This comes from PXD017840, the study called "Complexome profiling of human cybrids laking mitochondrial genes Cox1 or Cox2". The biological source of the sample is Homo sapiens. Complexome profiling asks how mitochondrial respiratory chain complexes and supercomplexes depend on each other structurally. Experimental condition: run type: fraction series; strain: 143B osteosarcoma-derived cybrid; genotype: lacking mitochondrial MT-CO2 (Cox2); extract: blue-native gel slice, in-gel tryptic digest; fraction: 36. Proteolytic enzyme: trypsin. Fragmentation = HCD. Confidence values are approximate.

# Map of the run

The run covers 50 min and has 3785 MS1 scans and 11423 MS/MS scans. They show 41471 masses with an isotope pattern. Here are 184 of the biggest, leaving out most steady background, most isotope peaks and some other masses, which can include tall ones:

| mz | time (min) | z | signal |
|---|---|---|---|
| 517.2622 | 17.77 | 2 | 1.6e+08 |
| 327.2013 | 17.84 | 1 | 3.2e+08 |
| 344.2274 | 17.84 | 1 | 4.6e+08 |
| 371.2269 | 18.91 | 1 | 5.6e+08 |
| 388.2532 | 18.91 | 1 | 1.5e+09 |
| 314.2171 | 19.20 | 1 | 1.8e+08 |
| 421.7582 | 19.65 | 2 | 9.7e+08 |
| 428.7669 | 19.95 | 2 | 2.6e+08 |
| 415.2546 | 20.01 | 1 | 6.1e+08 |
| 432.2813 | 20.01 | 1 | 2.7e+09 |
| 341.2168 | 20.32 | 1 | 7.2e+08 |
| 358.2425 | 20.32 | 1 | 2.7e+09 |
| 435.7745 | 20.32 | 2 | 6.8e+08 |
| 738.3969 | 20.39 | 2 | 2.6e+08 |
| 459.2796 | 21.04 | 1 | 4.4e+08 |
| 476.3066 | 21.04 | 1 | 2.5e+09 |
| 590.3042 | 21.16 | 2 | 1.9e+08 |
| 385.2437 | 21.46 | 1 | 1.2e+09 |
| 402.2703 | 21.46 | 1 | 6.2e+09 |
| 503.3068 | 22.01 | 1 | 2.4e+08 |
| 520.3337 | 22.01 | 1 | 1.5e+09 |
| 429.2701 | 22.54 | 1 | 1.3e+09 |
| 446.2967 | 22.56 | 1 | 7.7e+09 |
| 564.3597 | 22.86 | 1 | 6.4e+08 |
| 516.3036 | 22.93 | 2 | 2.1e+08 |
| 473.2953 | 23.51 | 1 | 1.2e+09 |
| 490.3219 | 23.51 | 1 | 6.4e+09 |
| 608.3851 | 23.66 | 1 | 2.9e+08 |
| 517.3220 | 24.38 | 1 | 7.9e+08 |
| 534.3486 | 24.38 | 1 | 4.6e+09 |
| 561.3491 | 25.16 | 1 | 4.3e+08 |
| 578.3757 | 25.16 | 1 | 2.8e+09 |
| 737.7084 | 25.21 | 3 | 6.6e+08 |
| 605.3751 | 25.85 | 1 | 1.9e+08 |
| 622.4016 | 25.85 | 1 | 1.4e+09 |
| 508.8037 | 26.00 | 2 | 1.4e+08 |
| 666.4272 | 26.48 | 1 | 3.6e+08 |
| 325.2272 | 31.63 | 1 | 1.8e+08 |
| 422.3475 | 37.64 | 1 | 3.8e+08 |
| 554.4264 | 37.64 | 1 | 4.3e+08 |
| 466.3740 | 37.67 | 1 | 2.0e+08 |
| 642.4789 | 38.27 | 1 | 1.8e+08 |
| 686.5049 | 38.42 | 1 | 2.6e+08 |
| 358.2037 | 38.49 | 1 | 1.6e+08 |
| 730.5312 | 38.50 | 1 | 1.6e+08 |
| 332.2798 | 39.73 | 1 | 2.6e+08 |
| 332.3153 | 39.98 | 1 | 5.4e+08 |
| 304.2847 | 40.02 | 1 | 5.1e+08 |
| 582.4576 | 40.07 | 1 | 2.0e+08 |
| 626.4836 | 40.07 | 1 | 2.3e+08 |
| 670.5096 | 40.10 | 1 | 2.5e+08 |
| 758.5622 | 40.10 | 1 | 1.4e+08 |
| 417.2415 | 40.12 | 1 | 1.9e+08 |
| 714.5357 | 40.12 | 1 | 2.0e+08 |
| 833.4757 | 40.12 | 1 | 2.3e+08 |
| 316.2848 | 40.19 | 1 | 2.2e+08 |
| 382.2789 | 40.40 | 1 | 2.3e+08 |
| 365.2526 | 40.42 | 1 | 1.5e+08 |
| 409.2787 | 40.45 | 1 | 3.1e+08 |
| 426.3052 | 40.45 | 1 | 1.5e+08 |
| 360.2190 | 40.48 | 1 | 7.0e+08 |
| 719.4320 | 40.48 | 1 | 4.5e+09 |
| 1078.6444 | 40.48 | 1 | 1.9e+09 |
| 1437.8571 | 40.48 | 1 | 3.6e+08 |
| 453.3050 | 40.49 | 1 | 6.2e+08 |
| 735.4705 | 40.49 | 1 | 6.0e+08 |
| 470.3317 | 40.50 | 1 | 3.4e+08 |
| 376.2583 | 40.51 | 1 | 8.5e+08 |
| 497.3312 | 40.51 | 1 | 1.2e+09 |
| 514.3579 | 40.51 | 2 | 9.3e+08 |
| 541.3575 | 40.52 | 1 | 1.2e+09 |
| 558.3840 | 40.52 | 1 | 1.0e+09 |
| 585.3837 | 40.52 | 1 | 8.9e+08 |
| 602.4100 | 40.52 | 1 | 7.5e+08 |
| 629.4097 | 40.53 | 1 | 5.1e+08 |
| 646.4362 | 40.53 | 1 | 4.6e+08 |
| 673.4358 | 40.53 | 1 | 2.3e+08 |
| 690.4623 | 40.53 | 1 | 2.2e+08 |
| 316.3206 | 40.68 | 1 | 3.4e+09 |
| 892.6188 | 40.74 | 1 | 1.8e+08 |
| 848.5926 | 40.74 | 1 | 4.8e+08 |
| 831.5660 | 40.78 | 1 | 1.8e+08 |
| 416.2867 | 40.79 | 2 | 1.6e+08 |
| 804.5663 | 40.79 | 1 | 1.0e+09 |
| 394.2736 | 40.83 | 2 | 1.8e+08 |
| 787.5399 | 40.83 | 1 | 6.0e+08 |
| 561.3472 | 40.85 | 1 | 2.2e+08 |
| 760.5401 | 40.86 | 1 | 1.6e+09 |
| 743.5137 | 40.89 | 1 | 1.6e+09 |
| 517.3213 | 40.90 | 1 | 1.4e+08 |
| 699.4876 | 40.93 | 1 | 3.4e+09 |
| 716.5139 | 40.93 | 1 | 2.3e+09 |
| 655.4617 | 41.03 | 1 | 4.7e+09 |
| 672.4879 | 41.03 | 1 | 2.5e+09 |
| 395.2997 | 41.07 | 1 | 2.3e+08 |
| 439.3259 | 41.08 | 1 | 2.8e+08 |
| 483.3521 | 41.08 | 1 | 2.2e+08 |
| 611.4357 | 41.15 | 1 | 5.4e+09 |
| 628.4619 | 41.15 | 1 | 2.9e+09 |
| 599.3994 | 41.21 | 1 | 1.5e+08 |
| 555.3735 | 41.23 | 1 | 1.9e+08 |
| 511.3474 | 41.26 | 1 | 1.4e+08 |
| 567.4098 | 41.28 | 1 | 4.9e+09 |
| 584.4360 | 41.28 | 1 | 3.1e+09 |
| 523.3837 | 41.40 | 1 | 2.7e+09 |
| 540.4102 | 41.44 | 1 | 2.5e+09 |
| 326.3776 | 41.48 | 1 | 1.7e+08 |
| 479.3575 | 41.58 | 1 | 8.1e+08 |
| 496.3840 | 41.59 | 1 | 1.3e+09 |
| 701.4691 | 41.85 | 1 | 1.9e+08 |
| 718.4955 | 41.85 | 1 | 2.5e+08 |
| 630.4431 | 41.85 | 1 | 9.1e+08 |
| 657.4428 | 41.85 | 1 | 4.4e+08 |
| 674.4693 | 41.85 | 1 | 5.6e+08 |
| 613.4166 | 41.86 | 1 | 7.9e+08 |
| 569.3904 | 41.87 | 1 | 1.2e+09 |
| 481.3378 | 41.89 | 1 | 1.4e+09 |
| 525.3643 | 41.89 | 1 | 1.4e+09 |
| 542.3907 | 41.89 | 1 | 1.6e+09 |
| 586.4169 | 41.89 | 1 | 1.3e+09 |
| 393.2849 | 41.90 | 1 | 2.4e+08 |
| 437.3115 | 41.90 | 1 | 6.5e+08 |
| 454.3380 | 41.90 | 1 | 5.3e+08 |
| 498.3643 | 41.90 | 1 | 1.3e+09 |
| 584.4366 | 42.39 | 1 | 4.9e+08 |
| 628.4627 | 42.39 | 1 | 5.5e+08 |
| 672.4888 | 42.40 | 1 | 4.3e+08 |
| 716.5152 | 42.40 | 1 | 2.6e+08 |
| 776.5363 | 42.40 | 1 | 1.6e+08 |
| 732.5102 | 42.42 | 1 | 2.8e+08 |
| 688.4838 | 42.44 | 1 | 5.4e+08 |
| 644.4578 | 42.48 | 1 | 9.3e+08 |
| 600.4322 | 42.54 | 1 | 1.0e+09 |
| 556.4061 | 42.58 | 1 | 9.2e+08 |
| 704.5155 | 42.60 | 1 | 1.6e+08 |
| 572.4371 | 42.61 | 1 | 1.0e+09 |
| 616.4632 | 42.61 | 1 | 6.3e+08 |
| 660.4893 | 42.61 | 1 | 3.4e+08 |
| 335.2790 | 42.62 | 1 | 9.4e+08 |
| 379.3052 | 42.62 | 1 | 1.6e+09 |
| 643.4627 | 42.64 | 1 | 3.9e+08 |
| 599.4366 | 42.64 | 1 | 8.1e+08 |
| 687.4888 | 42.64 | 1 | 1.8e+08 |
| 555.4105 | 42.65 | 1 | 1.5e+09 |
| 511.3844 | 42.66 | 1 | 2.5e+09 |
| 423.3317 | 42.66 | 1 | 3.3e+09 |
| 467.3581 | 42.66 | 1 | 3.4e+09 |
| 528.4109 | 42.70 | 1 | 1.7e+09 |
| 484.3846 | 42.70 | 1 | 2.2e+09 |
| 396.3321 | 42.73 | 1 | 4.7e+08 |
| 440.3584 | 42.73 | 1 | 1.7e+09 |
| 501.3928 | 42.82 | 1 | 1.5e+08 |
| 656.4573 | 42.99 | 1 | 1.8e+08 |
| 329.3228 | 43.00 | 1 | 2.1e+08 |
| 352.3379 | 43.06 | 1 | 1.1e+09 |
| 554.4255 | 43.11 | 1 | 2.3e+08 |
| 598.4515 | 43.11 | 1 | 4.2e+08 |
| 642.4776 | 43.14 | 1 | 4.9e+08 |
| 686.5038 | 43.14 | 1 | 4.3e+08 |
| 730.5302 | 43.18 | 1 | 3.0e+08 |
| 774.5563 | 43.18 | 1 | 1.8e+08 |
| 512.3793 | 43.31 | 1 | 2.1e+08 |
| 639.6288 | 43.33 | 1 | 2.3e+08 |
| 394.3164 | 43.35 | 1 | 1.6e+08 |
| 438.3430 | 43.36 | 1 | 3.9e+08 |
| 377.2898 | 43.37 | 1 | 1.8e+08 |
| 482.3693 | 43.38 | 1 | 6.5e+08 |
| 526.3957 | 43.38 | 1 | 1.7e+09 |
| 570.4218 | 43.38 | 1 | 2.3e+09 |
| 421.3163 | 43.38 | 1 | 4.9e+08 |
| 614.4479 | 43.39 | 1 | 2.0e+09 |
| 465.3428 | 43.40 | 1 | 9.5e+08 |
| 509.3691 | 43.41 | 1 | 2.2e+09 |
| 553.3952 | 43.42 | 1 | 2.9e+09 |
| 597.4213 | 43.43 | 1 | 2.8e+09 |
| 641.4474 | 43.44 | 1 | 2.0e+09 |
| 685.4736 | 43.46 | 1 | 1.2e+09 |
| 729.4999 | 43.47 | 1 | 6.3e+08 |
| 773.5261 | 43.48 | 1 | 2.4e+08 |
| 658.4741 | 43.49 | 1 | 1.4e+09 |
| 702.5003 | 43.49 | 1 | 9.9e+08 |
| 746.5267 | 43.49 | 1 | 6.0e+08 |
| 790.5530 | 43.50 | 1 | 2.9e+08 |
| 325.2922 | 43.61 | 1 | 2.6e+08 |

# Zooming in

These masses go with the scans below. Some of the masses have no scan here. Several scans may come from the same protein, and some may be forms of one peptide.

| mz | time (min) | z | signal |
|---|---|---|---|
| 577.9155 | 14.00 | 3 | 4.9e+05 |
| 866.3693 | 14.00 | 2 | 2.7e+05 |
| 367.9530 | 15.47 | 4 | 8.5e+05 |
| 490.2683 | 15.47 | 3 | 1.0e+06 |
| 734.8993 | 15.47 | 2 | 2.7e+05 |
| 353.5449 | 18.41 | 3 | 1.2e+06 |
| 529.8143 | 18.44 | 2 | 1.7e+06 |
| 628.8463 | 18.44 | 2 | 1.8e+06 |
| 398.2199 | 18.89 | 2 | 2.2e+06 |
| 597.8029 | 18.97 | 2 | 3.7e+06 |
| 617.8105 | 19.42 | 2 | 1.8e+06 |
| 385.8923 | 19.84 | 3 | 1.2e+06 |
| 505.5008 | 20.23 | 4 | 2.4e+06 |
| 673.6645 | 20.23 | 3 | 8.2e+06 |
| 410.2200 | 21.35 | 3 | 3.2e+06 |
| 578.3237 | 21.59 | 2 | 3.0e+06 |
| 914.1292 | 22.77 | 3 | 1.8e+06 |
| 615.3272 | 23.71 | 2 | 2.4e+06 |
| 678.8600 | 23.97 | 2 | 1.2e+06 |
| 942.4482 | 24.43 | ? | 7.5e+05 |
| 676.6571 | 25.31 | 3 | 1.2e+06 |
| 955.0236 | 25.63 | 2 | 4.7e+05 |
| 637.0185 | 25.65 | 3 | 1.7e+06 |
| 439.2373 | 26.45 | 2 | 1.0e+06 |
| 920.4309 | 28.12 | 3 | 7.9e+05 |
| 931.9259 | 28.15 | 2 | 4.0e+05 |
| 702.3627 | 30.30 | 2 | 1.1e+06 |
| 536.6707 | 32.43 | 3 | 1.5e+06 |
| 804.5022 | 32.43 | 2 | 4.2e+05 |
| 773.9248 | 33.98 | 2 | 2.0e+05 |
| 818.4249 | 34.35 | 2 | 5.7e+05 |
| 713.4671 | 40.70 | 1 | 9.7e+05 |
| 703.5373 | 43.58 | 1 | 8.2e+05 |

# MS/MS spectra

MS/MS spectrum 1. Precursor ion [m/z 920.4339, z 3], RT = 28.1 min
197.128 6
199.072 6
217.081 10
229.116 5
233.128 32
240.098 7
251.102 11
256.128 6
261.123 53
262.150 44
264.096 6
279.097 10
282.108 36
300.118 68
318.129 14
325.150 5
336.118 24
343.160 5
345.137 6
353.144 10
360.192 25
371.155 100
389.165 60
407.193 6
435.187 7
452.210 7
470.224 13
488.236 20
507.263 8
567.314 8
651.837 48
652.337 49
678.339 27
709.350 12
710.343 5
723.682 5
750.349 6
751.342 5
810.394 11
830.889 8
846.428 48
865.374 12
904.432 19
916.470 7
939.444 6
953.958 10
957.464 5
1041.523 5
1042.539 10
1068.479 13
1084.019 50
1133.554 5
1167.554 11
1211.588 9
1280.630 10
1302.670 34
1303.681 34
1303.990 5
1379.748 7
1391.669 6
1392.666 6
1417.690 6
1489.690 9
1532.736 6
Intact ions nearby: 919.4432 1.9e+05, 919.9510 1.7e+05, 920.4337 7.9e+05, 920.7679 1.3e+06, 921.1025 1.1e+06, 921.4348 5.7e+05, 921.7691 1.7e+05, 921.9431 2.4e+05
Rank 1: no confident match

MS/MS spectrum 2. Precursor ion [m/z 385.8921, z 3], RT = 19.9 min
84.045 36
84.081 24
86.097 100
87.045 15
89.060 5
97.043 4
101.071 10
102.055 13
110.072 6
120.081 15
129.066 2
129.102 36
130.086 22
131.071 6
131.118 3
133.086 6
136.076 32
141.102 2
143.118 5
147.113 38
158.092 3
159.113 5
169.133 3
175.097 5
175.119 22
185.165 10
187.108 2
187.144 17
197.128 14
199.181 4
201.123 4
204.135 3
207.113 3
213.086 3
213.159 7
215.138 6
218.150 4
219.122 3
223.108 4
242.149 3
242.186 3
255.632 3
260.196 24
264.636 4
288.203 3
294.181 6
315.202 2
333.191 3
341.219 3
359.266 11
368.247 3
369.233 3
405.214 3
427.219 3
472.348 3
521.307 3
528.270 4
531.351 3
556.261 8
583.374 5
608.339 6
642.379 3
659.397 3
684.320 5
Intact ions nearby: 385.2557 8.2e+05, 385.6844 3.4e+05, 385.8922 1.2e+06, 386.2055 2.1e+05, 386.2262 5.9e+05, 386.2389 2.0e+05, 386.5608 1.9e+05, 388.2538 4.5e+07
Rank 1: not identified

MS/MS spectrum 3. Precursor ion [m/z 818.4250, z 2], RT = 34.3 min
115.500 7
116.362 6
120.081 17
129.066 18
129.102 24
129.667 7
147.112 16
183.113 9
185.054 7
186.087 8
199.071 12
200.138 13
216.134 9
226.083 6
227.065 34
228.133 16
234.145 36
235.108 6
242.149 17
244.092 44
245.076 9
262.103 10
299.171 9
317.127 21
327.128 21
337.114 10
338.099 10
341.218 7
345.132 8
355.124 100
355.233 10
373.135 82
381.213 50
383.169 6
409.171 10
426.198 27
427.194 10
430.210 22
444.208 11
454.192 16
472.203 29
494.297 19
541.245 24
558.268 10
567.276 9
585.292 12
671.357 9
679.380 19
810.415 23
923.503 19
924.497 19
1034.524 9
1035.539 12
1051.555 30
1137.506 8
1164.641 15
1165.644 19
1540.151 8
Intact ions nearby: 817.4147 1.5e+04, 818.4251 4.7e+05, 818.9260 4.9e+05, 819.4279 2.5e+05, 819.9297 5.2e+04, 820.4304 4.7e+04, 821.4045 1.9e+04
Rank 1: EDQVIQLMNAIFSK (prob. 99%)
Source protein: Dolichyl-diphosphooligosaccharide--protein glycosyltransferase subunit 2 (RPN2, P04844)
Ions assigned: b3-H2O 355.124; b3 373.135; y3 381.213; internal DQ 244.092; y2 234.145; b2-H2O 227.065; y9 1051.555; b4 472.203; y1-H2O 129.102; y7 810.415; internal LMNA 430.210; internal MNA 317.127; y4 494.297; y6 679.380; y10 isotope 1165.644; y8 923.503; imm(F) 120.081; internal IQ 242.149; y1 147.112; internal QV 228.133; b4-H2O 454.192; y10 1164.641; internal QV-CO 200.138; b5 585.292; a4 444.208; internal IQL 355.233; internal NAI 299.171; y9-NH3 1034.524; y2-H2O 216.134; b5-H2O 567.276; b2 245.076; internal NA 186.087; internal QVI 341.218; internal FS 235.108

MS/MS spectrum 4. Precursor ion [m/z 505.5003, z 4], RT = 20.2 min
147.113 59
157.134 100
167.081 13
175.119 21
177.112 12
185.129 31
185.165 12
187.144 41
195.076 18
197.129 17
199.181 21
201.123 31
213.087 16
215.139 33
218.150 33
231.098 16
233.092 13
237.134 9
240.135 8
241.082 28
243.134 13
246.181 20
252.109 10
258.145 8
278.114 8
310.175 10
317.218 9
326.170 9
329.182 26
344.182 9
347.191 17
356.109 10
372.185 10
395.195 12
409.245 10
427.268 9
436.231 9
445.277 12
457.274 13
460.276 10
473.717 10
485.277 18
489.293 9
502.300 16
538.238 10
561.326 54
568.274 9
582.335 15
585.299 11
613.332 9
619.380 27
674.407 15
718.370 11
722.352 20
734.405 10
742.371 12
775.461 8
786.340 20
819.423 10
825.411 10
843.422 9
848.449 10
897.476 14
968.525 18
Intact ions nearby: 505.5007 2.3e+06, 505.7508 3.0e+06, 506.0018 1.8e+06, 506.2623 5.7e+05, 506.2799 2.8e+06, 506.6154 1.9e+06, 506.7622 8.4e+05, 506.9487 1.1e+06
Rank 1: ALEEDIENHATDVHQAVK (prob. 90%)
Source protein: Isoform 2 of Microtubule-actin cross-linking factor 1, isoforms 1/2/3/4/5 (MACF1, Q9UPN3-2) (or a close relative)
Ions assigned: a2 157.134; y1 147.113; b2 185.129; y2 246.181; y5 582.335; y8 897.476; y4 445.277; internal VHQA 436.231; y3 317.218; y4-H2O 427.268

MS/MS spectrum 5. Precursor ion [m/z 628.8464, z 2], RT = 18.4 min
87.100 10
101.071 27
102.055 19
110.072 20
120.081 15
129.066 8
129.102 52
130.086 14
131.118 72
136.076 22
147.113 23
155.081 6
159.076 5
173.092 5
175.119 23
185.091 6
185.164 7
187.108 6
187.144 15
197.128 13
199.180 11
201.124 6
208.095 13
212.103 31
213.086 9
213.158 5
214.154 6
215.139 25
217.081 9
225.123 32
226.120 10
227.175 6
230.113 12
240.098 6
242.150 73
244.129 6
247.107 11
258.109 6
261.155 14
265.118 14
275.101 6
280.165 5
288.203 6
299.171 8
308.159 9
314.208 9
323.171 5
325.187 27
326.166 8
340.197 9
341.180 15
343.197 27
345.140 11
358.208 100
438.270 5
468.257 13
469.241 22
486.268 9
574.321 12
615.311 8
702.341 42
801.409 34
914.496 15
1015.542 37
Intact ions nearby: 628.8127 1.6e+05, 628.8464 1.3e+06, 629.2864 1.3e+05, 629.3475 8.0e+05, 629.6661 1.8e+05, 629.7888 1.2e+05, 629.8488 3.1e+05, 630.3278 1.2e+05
Rank 1: LQTLVSEQPNK (prob. 99%)
Source protein: Kinectin (KTN1, Q86UP2)
Ions assigned: y3 358.208; b2 242.150; y1-H2O 129.102; y6 702.341; y9 1015.542; y7 801.409; b2-NH3 225.123; internal PN 212.103; b3-H2O 325.187; imm(Q) 101.071; b3 343.197; internal TL 215.139; y1 147.113; y4-NH3 469.241; imm(E) 102.055; internal TL-CO 187.144; y8 914.496; y3-NH3 341.180; y2 261.155; y1-NH3 130.086; y4-H2O 468.257; internal TL-H2O 197.128; internal QT 230.113; internal SEQ 345.140; internal QP 226.120; y3-H2O 340.197; y4 486.268; internal TLV 314.208; y5++ 308.159; internal SE 217.081; y5 615.311; internal LV-CO 185.164; a2 214.154; internal EQ 258.109; internal VS 187.108; y2-NH3 244.129; internal EQ-H2O 240.098; internal LV 213.158; b4-H2O 438.270

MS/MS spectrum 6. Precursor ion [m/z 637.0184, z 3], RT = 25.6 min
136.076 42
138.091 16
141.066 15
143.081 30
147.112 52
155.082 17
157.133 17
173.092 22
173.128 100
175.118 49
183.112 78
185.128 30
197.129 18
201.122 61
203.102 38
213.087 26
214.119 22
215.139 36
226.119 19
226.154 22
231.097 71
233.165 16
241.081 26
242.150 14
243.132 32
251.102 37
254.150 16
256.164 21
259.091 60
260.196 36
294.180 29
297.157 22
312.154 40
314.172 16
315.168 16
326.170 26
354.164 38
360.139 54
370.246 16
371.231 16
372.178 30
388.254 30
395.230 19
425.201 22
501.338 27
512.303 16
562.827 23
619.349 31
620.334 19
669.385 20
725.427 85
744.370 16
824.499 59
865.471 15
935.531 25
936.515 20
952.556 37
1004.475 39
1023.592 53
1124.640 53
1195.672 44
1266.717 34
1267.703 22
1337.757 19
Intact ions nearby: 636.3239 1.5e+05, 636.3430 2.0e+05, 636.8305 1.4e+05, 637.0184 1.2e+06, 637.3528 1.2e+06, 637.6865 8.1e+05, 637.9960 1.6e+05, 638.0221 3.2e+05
Rank 1: VTEELAAATAQVSHLQLK (prob. 99%)
Source protein: FK506-binding protein 15 (FKBP15, Q5T1M5)
Ions assigned: a2 173.128; y6 725.427; b2-H2O 183.112; internal TE 231.097; b2 201.122; internal EE 259.091; y7 824.499; internal TEE 360.139; y10 1124.640; y9 1023.592; y1 147.112; y11 1195.672; b3-H2O 312.154; internal TE-CO 203.102; internal EEL-H2O 354.164; y8 952.556; y2 260.196; internal EL-CO 215.139; y12 1266.717; internal EL 243.132; y3 388.254; internal AA 143.081; internal LA 185.128; internal EEL 372.178; y4 501.338; internal EE-H2O 241.081; internal TE-H2O 213.087; y8-NH3 935.531; y10++ 562.827; internal QVS-H2O 297.157; internal AAA 214.119; internal AT 173.092; internal LAA 256.164; y13++ 669.385; y13 1337.757; internal AT-H2O 155.082; internal LA-CO 157.133; y3-NH3 371.231; internal ELA 314.172; internal QVS 315.168; y3-H2O 370.246; y9++ 512.303; internal LQ 242.150

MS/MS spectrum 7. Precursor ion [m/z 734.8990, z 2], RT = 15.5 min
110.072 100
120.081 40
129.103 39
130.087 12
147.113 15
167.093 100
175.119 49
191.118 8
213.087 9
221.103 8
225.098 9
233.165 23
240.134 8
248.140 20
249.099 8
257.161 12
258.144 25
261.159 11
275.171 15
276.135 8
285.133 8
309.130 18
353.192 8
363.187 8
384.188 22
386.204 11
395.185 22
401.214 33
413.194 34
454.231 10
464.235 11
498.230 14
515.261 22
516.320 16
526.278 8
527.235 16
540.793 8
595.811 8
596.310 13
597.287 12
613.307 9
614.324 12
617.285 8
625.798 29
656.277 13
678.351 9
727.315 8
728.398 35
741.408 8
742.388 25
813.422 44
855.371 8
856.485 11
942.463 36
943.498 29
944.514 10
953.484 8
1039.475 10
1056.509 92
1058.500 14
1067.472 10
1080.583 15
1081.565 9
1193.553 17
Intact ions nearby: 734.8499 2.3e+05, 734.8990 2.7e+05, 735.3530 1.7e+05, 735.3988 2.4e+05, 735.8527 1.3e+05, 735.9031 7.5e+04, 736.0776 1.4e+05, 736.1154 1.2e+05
Rank 1: IFQHSKPDLQQK (prob. 99%)
Source protein: NBAS subunit of NRZ tethering complex (NBAS, A2RRP1)
Ions assigned: imm(H) 110.072; imm(F) 120.081; y1-H2O 129.103; y6 728.398; internal FQH 413.194; y2-NH3 258.144; a2 233.165; y4 516.320; y1 147.113; y2 275.171; y9 1080.583; y10-NH3++ 596.310; y2-H2O 257.161; y1-NH3 130.087; y5-NH3 614.324; b2 261.159; y3-NH3 386.204; y7 856.485; internal PDLQ 454.231; b5 613.307; y11++ 678.351; internal HSK 353.192; b4 526.278; y9++ 540.793; b6 741.408; b8 953.484; y10-H2O++ 595.811

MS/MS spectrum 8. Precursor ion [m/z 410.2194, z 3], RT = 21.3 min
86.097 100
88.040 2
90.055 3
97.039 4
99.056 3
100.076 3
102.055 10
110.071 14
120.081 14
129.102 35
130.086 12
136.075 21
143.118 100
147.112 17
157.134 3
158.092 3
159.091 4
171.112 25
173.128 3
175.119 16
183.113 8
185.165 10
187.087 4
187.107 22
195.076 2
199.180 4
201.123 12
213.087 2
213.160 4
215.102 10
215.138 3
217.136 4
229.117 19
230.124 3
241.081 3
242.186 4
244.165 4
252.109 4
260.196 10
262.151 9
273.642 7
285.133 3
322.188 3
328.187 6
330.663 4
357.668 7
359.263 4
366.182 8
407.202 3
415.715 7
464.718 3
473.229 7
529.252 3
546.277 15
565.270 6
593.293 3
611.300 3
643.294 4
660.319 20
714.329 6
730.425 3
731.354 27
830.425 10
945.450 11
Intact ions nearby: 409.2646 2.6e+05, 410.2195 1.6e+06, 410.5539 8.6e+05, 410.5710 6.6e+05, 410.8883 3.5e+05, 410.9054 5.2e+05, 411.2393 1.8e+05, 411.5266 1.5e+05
Rank 1: AVLDVANHFSR (prob. 99%)
Source protein: Peroxisomal membrane protein PEX13 (PEX13, Q92968)
Ions assigned: imm(L/I) 86.097; a2 143.118; y6 731.354; b2 171.112; internal DV-CO 187.107; y5 660.319; internal LD 229.117; y1 175.119; y4 546.277; imm(F) 120.081; imm(H) 110.071; internal LD-CO 201.123; y8 945.450; y7 830.425; internal DV 215.102; internal VL-CO 185.165; y2 262.151; y6++ 366.182; y7++ 415.715; y4++ 273.642; y8++ 473.229; y6-NH3++ 357.668; y6-NH3 714.329; internal VLD 328.187; y5-NH3 643.294; internal VL 213.160; y5++ 330.663; internal NH 252.109; y7-NH3++ 407.202; y1-NH3 158.092; internal HF 285.133; y4-NH3 529.252; y8-NH3++ 464.718; imm(D) 88.040

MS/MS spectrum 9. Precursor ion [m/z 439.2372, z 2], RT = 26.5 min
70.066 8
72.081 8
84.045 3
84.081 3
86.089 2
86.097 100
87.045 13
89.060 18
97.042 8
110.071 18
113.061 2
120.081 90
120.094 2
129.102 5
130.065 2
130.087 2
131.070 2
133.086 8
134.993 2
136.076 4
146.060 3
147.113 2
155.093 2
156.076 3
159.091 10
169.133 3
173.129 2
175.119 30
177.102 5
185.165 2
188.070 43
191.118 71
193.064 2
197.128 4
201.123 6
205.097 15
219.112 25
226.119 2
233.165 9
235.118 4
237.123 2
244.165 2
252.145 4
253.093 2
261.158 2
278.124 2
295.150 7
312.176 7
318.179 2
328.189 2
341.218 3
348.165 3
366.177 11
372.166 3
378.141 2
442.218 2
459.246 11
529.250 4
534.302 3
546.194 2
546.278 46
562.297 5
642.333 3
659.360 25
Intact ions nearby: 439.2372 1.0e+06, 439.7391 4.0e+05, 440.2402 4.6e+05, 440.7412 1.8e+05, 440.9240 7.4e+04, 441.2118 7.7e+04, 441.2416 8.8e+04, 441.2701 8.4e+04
Rank 1: AFISFHR (prob. 98%)
Source protein: Eukaryotic translation initiation factor 3 subunit G (EIF3G, O75821)
Ions assigned: imm(L/I) 86.097; imm(F) 120.081; a2 191.118; y4 546.278; y1 175.119; y5 659.360; b2 219.112; imm(H) 110.071; y3 459.246; internal FI-CO 233.165; y2 312.176; y2-NH3 295.150; internal IS 201.123; y4-NH3 529.250; internal SFH 372.166; y5-NH3 642.333; y3-NH3 442.218; internal IS-CO 173.129; internal FI 261.158

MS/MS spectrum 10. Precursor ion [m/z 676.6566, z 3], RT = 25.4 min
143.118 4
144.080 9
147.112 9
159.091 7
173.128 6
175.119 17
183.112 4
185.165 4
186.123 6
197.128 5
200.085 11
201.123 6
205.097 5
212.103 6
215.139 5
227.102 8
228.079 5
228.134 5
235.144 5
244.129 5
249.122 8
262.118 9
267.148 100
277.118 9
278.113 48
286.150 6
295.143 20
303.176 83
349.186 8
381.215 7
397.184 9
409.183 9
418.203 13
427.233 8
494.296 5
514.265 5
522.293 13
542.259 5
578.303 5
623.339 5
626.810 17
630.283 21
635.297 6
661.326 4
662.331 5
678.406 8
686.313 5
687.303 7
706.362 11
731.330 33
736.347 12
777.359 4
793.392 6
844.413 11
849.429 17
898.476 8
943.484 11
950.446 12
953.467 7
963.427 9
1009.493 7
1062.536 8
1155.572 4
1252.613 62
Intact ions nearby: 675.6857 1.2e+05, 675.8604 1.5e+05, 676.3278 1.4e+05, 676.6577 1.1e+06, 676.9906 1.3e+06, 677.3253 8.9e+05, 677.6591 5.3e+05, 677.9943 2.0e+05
Rank 1: [+57.0215]-FFGGYVPEMVLTPDDQR (prob. 35%); alternatively FFGGYVPE[+57.0215]MVLTPDDQR (prob. 25%); alternatively FFGGYVPEM[+57.0215]VLTPDDQR (prob. 5%)
Source protein: Methionine--tRNA ligase, cytoplasmic (MARS1, P56192), if the peptide is right
Ions assigned under the best match: y2 303.176; internal GGY 278.113; y6 731.330; y5 630.283; y1 175.119; y3 418.203; y7 844.413; y8 943.484; internal FGG 262.118; b3 409.183; y2-NH3 286.150; b1 205.097

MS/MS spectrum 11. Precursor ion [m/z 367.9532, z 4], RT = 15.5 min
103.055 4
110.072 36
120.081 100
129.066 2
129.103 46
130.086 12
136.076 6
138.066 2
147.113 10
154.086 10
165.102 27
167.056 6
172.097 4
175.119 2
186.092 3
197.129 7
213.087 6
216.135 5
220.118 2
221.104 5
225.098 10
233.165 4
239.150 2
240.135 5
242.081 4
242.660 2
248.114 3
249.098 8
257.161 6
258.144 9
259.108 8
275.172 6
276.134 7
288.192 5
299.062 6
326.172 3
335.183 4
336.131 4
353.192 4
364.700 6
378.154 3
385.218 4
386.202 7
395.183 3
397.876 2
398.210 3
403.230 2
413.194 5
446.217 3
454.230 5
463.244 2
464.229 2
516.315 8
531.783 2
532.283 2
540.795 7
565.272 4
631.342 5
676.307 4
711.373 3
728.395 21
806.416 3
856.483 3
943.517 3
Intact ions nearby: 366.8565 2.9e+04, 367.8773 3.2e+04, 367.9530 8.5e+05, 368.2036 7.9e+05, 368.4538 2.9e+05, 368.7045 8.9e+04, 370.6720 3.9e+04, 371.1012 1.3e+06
Same neutral mass as scan 7, in a different charge state and at about the same time. Shared peaks include scan 7's y1, y2, y4, y6, y7 and y9++.
Rank 1: IFQHSKPDLQQK (prob. 99%)
Source protein: NBAS subunit of NRZ tethering complex (NBAS, A2RRP1)
Ions assigned: imm(F) 120.081; y1-H2O 129.103; imm(H) 110.072; y6 728.395; y1-NH3 130.086; internal HS 225.098; y1 147.113; y2-NH3 258.144; y4 516.315; internal FQ 276.134; y3-NH3 386.202; y9++ 540.795; internal PD 213.087; y2 275.172; y6++ 364.700; y2-H2O 257.161; internal SK 216.135; y5 631.342; internal FQH 413.194; internal PDLQ 454.230; internal HSK-H2O 335.183; y3-H2O 385.218; a2 233.165; internal HSK 353.192; y6-NH3 711.373; internal PDL 326.172; y7 856.483; y8 943.517; y9-NH3++ 532.283; y9-H2O++ 531.783; y3 403.230

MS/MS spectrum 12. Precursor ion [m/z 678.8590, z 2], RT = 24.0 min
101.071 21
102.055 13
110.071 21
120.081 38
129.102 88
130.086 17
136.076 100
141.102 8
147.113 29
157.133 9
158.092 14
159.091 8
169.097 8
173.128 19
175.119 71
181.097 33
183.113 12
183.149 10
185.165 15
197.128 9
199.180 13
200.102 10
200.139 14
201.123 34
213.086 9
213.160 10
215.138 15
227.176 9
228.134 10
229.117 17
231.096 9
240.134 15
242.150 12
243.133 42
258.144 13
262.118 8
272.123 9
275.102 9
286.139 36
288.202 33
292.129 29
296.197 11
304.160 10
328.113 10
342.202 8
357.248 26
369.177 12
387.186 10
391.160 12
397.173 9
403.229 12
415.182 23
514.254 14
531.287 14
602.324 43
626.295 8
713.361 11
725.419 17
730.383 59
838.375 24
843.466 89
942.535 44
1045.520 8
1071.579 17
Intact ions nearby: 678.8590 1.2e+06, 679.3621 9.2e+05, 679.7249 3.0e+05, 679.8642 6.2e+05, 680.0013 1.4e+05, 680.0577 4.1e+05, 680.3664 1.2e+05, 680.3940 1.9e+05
Rank 1: GDLEVLQAQVER (prob. 99%)
Source protein: Transient receptor potential cation channel subfamily M member 4 (TRPM4, Q8TD43)
Ions assigned: y7 843.466; y1 175.119; y6 730.383; y8 942.535; y5 602.324; b3 286.139; b4 415.182; imm(Q) 101.071; y9 1071.579; b5 514.254; y4 531.287; y1-NH3 158.092; imm(E) 102.055; a3 258.144; y3 403.229; y6-NH3 713.361; y2 304.160; a4 387.186; b4-H2O 397.173; internal LEV 342.202

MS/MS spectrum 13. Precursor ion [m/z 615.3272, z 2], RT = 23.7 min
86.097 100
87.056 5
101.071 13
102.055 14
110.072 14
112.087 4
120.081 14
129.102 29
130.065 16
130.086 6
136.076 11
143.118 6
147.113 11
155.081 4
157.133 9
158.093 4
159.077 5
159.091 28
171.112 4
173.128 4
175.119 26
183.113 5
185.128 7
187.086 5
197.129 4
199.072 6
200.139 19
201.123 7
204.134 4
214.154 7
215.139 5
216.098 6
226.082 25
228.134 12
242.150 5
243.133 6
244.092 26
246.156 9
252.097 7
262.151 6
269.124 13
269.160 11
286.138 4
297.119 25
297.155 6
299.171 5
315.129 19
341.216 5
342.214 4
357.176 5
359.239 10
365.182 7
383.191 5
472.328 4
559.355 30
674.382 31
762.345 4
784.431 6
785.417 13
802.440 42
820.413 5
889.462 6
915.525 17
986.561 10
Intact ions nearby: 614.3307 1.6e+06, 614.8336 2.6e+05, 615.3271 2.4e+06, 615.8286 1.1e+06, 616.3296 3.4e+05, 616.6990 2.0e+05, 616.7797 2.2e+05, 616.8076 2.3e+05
Rank 1: ENALQDSILAR (prob. 99%)
Source protein: Utrophin (UTRN, P46939)
Ions assigned: imm(L/I) 86.097; y7 802.440; y6 674.382; y5 559.355; y1 175.119; b2 244.092; b2-H2O 226.082; b3-H2O 297.119; b3 315.129; y8 915.525; a1 102.055; y7-NH3 785.417; imm(Q) 101.071; y3 359.239; y9 986.561; y2 246.156; internal AL-CO 157.133; internal AL 185.128; internal LQ-CO 214.154; internal SI 201.123; a2 216.098; y7-H2O 784.431; internal LQD 357.176; internal LQ 242.150; internal NAL 299.171; imm(N) 87.056; internal SI-H2O 183.113; y4 472.328; internal SI-CO 173.128; y1-NH3 158.093; imm(R-NH3) 112.087; y3-NH3 342.214

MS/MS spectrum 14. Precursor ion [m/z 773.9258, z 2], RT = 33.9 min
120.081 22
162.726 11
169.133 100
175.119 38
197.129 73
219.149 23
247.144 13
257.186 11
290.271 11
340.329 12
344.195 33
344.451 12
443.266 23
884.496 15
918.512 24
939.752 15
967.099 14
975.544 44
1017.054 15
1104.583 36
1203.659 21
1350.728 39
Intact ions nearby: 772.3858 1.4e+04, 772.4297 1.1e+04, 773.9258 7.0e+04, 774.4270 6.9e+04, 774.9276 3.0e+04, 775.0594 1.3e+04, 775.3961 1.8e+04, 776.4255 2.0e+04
Rank 1: PVFVEGPFSLWLR (prob. 99%)
Source protein: Evolutionarily conserved signaling intermediate in Toll pathway, mitochondrial (ECSIT, Q9BQ95)
Ions assigned: a2 169.133; b2 197.129; y8 975.544; y11 1350.728; y1 175.119; y9 1104.583; b3 344.195; y7 918.512; internal VF-CO 219.149; b4 443.266; imm(F) 120.081; y10 1203.659; internal VF 247.144

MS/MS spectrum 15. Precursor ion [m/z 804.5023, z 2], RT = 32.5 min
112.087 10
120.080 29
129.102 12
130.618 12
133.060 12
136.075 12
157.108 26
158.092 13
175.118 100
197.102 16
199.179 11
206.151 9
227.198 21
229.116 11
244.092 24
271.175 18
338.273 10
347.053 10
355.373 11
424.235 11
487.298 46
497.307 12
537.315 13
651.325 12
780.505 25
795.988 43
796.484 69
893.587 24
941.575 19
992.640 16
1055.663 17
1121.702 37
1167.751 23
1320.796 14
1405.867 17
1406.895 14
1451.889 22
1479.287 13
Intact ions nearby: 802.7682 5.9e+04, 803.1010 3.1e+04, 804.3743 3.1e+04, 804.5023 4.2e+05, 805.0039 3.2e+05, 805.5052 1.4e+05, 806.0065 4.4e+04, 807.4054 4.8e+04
Rank 1: RGQVLILLVEQALR (prob. 99%)
Source protein: NBAS subunit of NRZ tethering complex (NBAS, A2RRP1)
Ions assigned: y1 175.118; p-NH3++ isotope 796.484; y4 487.298; p-NH3++ 795.988; b10 1121.702; y1-H2O 157.108; b7 780.505; b8 893.587; y10 1167.751; y13 1451.889; y8 941.575; y2-NH3 271.175; b2-NH3 197.102; b12 1320.796; b5-NH3 537.315; y1-NH3 158.092; internal VE 229.116; imm(R-NH3) 112.087

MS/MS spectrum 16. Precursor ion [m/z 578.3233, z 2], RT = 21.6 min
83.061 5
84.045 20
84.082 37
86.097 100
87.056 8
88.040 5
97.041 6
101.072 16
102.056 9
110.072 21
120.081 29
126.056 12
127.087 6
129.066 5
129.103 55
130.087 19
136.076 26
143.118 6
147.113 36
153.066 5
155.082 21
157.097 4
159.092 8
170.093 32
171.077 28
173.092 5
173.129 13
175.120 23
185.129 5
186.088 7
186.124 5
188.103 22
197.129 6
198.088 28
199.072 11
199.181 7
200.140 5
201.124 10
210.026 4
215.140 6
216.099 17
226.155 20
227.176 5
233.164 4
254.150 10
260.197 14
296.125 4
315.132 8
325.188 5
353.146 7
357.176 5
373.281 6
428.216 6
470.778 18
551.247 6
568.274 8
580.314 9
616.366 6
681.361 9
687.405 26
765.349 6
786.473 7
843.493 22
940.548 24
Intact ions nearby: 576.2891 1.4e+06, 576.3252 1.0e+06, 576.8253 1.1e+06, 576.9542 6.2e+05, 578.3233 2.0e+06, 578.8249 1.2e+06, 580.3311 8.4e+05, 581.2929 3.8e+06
Rank 1: QSPGVANELLK (prob. 99%)
Source protein: NBAS subunit of NRZ tethering complex (NBAS, A2RRP1)
Ions assigned: imm(L/I) 86.097; y1-H2O 129.103; imm(K-NH3) 84.082; y1 147.113; b2-H2O 198.088; y6 687.405; y9 940.548; y8 843.493; a2 188.103; internal PG 155.082; imm(E-H2O) 84.045; y1-NH3 130.087; y9++ 470.778; b2 216.099; a1 101.072; y2 260.197; b2-NH3 199.072; internal PGV 254.150; imm(E) 102.056; internal PGVANE 568.274; internal ANE 315.132; imm(N) 87.056; y7 786.473; internal AN 186.088; internal LL-CO 199.181; b4-NH3 353.146; b8-H2O 765.349; internal PG-CO 127.087; y3 373.281; internal ANEL 428.216; y5 616.366; internal PGVA 325.188; internal NEL 357.176; internal LL 227.176; internal GV 157.097; b3-NH3 296.125

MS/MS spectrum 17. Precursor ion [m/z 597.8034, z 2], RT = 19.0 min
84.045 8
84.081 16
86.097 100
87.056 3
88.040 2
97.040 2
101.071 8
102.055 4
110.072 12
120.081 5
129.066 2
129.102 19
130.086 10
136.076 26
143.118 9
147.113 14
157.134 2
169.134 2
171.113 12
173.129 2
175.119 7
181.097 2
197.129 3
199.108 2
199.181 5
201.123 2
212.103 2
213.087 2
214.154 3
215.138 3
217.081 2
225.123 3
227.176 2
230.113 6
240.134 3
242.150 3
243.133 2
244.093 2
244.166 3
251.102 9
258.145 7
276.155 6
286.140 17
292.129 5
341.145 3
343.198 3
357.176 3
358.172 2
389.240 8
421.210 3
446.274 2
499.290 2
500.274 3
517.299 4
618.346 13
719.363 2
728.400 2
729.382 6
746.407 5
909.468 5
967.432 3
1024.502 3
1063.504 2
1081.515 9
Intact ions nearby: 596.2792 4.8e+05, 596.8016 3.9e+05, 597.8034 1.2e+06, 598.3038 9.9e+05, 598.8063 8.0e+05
Rank 1: LGDYQTQLEK (prob. 99%)
Source protein: Utrophin (UTRN, P46939)
Ions assigned: imm(L/I) 86.097; imm(Y) 136.076; y1-H2O 129.102; b3 286.140; imm(K-NH3) 84.081; y1 147.113; y5 618.346; b2 171.113; y1-NH3 130.086; a2 143.118; y9 1081.515; imm(Q) 101.071; imm(E-H2O) 84.045; y3 389.240; a3 258.145; internal QT 230.113; y2 276.155; y6-NH3 729.382; y7 909.468; y6 746.407; internal YQ 292.129; imm(E) 102.055; y4 517.299; internal LE-H2O 225.123; internal QL-CO 214.154; y4-NH3 500.274; internal LE-CO 215.138; internal QL 242.150; y8 1024.502; internal TQL 343.198; internal LE 243.133; internal QT-H2O 212.103; y6-H2O 728.400; internal QTQ 358.172; imm(D) 88.040; y4-H2O 499.290; y9-H2O 1063.504

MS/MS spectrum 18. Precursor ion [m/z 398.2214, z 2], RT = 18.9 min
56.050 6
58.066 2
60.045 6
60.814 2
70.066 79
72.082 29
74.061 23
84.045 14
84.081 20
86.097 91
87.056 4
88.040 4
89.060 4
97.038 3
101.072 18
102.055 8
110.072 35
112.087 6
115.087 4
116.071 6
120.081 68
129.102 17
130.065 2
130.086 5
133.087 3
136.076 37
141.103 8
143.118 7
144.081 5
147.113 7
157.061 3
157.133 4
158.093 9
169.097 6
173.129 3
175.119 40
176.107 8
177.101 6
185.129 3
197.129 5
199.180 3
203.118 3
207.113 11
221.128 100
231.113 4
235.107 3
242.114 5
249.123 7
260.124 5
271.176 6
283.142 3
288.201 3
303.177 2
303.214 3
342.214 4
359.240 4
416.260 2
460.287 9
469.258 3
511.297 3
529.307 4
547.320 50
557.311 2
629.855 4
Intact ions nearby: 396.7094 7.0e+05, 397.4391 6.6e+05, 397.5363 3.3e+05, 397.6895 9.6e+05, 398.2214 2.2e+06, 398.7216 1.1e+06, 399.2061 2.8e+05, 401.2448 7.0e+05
Rank 1: TFSTALR (prob. 99%)
Source protein: NBAS subunit of NRZ tethering complex (NBAS, A2RRP1)
Ions assigned: a2 221.128; imm(L/I) 86.097; imm(F) 120.081; y5 547.320; y1 175.119; a1 74.061; internal FS-CO 207.113; y1-NH3 158.093; y4 460.287; b2 249.123; y2-NH3 271.176; imm(R-NH3) 112.087; imm(S) 60.045; internal STA-H2O 242.114; internal STA 260.124; y3 359.240; b2-H2O 231.113; y3-NH3 342.214; internal AL-CO 157.133; y5-H2O 529.307; y2 288.201; internal FS 235.107; internal AL 185.129

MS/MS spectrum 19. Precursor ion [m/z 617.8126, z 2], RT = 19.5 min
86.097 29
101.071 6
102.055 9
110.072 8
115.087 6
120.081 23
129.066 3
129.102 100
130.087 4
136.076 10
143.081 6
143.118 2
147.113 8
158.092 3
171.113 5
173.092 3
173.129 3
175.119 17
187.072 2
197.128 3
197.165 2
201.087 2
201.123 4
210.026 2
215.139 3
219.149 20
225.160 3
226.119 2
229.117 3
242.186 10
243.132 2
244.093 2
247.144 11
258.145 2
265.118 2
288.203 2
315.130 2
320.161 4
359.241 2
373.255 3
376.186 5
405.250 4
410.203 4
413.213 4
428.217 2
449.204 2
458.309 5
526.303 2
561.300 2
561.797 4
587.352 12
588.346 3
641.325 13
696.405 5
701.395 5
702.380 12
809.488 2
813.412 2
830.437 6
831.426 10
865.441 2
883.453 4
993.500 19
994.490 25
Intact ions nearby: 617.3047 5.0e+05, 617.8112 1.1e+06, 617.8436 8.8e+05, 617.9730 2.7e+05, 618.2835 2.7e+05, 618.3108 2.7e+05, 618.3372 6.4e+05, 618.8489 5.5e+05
Rank 1: KASSWNREEK (prob. 90%)
Source protein: Neuronal-specific septin-3 (SEPTIN3, Q9UH03)
Ions assigned: y1-H2O 129.102; imm(E) 102.055; y1 147.113; b7 830.437; y1-NH3 130.087; y2-H2O 258.145; y4 561.300; b7-NH3 813.412

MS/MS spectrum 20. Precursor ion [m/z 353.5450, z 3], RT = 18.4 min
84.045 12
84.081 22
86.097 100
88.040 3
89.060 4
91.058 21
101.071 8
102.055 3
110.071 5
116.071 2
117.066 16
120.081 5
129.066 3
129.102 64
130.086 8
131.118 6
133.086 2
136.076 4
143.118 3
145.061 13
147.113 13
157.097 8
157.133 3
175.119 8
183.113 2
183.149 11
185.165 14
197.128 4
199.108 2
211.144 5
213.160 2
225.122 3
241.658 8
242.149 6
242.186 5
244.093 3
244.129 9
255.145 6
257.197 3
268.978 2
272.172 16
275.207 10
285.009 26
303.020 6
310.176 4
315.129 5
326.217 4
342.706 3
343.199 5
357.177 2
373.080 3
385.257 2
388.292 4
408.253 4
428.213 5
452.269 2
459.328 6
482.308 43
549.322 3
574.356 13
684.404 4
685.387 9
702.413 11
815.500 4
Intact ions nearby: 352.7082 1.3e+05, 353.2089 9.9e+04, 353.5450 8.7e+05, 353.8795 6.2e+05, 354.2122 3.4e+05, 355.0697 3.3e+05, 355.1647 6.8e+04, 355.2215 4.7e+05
Rank 1: SGVIQDALKK (prob. 99%)
Source protein: Kinectin (KTN1, Q86UP2)
Ions assigned: imm(L/I) 86.097; y1-H2O 129.102; imm(K-NH3) 84.081; a2 117.066; y5 574.356; b2 145.061; y1 147.113; imm(Q-NH3) 84.045; y6 702.413; y2 275.207; y6-NH3 685.387; b3 244.129; y1-NH3 130.086; imm(Q) 101.071; y4 459.328; y6-NH3++ 343.199; internal QDA 315.129; internal IQDA 428.213; y3 388.292; y7 815.500; y6-H2O 684.404; y7++ 408.253; y2-H2O 257.197; y6-H2O++ 342.706; imm(D) 88.040; internal IQD 357.177

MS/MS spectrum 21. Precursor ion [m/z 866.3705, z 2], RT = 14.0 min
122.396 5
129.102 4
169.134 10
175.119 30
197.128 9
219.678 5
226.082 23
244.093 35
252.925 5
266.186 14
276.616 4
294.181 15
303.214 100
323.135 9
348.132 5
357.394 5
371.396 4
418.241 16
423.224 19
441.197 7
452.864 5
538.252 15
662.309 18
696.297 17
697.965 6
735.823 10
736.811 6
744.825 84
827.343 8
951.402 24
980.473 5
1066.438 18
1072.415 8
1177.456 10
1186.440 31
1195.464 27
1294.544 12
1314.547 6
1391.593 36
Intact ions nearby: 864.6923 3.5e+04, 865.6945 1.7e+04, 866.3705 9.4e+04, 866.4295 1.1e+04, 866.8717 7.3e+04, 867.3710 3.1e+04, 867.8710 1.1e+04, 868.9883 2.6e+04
Rank 1: ENPPVEDSSDEDDKR (prob. 99%)
Source protein: Dolichyl-diphosphooligosaccharide--protein glycosyltransferase subunit STT3B (STT3B, Q8TCJ2)
Ions assigned: y2 303.214; y13++ 744.825; y12 1391.593; b2 244.093; y1 175.119; y10 1195.464; y8 951.402; b2-H2O 226.082; internal PPVE 423.224; y5 662.309; y9 1066.438; y12++ 696.297; y3 418.241; internal PPV 294.181; internal PPVED 538.252; y11 1294.544; y13-H2O++ 735.823; internal PV-CO 169.134; y10-H2O 1177.456; b3-H2O 323.135; internal PV 197.128; internal PVED 441.197

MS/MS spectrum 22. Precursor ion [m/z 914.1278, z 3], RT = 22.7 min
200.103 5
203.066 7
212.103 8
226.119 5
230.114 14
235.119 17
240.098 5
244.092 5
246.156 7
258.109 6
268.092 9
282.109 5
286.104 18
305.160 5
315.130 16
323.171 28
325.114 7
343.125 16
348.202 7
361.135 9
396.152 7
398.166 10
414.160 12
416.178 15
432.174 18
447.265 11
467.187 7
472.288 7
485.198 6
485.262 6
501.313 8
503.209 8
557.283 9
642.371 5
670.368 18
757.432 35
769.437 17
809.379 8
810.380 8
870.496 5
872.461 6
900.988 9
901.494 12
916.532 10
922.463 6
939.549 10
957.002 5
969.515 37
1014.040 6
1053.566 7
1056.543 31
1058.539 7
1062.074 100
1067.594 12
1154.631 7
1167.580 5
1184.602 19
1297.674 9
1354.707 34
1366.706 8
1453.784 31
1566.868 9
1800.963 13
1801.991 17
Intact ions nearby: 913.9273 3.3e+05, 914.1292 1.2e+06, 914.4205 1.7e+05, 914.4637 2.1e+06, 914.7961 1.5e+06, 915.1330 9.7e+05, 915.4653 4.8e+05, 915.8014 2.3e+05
Rank 1: DSTGAADPPQPHIVGIQSPDQQAALAR (prob. 99%)
Source protein: Evolutionarily conserved signaling intermediate in Toll pathway, mitochondrial (ECSIT, Q9BQ95)
Ions assigned: y20++ 1062.074; y9 969.515; y7 757.432; y13 1354.707; y14 1453.784; y10 1056.543; internal PPQ 323.171; y11 1184.602; b5 432.174; internal PPQPHI 670.368; b3-H2O 286.104; internal PH 235.119; b4-H2O 343.125; internal GAAD 315.130; internal TGA 230.114; y17 1800.963; y17++ isotope 901.494; b5-H2O 414.160; y12 1297.674; y15 1566.868; b4 361.135; y17++ 900.988; internal PPQPH 557.283; y5 501.313; b6 503.209; internal TGA-H2O 212.103; internal PHI 348.202; y20-NH3++ 1053.566; y2 246.156; b2 203.066; b6-H2O 485.198; y8 872.461; internal AAD 258.109; y9++ 485.262; internal PQ 226.119; internal QA 200.103; y11-NH3 1167.580; internal DQ 244.092

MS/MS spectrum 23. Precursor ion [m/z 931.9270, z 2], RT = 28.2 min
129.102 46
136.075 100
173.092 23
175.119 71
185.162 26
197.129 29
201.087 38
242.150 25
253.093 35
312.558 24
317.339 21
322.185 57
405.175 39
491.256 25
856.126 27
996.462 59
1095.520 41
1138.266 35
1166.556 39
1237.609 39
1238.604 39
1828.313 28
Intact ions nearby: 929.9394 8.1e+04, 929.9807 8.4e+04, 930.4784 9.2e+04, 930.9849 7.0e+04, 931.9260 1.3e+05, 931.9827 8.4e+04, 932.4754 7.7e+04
Rank 1: AEYDFAAVSEEEISFR (prob. 90%)
Source protein: Peroxisomal membrane protein PEX13 (PEX13, Q92968)
Ions assigned: imm(Y) 136.075; y1 175.119; y8 996.462; y2 322.185; y9 1095.520; y10 1166.556; y11 isotope 1238.604; y11 1237.609; internal DFAA 405.175; b2 201.087; internal AAV 242.150; a2 173.092

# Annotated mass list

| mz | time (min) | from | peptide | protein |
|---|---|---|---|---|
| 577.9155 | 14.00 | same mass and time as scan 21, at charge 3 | ENPPVEDSSDEDDKR | STT3B |
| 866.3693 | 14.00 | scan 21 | ENPPVEDSSDEDDKR | STT3B |
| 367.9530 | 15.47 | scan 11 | IFQHSKPDLQQK | NBAS |
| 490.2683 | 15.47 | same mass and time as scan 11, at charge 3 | IFQHSKPDLQQK | NBAS |
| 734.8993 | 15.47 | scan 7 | IFQHSKPDLQQK | NBAS |
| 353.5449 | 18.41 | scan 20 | SGVIQDALKK | KTN1 |
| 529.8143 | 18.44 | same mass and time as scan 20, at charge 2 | SGVIQDALKK | KTN1 |
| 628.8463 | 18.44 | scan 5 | LQTLVSEQPNK | KTN1 |
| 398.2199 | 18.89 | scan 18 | TFSTALR | NBAS |
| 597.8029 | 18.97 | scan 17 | LGDYQTQLEK | UTRN |
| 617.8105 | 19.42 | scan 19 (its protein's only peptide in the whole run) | KASSWNREEK | SEPTIN3 (rests on one peptide) |
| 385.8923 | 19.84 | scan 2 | unlabelled | - |
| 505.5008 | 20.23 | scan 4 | ALEEDIENHATDVHQAVK | MACF1 (or a close relative) |
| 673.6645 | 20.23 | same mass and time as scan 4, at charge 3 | ALEEDIENHATDVHQAVK | MACF1 (or a close relative) |
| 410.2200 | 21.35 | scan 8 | AVLDVANHFSR | PEX13 |
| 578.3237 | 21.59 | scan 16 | QSPGVANELLK | NBAS |
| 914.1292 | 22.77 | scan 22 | DSTGAADPPQPHIVGIQSPDQQAALAR | ECSIT |
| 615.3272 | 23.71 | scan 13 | ENALQDSILAR | UTRN |
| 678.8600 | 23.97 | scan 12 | GDLEVLQAQVER | TRPM4 |
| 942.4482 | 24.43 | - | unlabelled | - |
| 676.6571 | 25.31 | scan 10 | [+57.0215]-FFGGYVPEMVLTPDDQR (only a guess) | MARS1, if the peptide is right |
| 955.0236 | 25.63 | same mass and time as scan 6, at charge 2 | VTEELAAATAQVSHLQLK | FKBP15 |
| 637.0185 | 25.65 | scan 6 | VTEELAAATAQVSHLQLK | FKBP15 |
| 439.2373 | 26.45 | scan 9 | AFISFHR | EIF3G |
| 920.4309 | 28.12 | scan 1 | unlabelled | - |
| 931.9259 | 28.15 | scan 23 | AEYDFAAVSEEEISFR | PEX13 |
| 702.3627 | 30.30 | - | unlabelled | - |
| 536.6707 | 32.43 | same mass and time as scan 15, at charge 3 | RGQVLILLVEQALR | NBAS |
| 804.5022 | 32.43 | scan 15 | RGQVLILLVEQALR | NBAS |
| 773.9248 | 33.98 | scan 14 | PVFVEGPFSLWLR | ECSIT |
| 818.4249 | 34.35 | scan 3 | EDQVIQLMNAIFSK | RPN2 |
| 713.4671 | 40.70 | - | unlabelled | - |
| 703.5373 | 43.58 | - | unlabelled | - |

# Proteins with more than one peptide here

- Scans 5 and 20: 2 peptides of Kinectin (KTN1, Q86UP2). These scans cover residues 312-321 and 717-727 of its 1357 residues.
- Scans 7, 11, 15, 16 and 18: 4 peptides of NBAS subunit of NRZ tethering complex (NBAS, A2RRP1). These scans cover residues 945-955, 972-983, 1280-1293 and 2359-2365 of its 2371 residues.
- Scans 8 and 23: 2 peptides of Peroxisomal membrane protein PEX13 (PEX13, Q92968). These scans cover residues 160-170 and 279-294 of its 403 residues.
- Scans 13 and 17: 2 peptides of Utrophin (UTRN, P46939). These scans cover residues 1099-1108 and 2476-2486 of its 3433 residues.
- Scans 14 and 22: 2 peptides of Evolutionarily conserved signaling intermediate in Toll pathway, mitochondrial (ECSIT, Q9BQ95). These scans cover residues 252-278 and 284-296 of its 431 residues.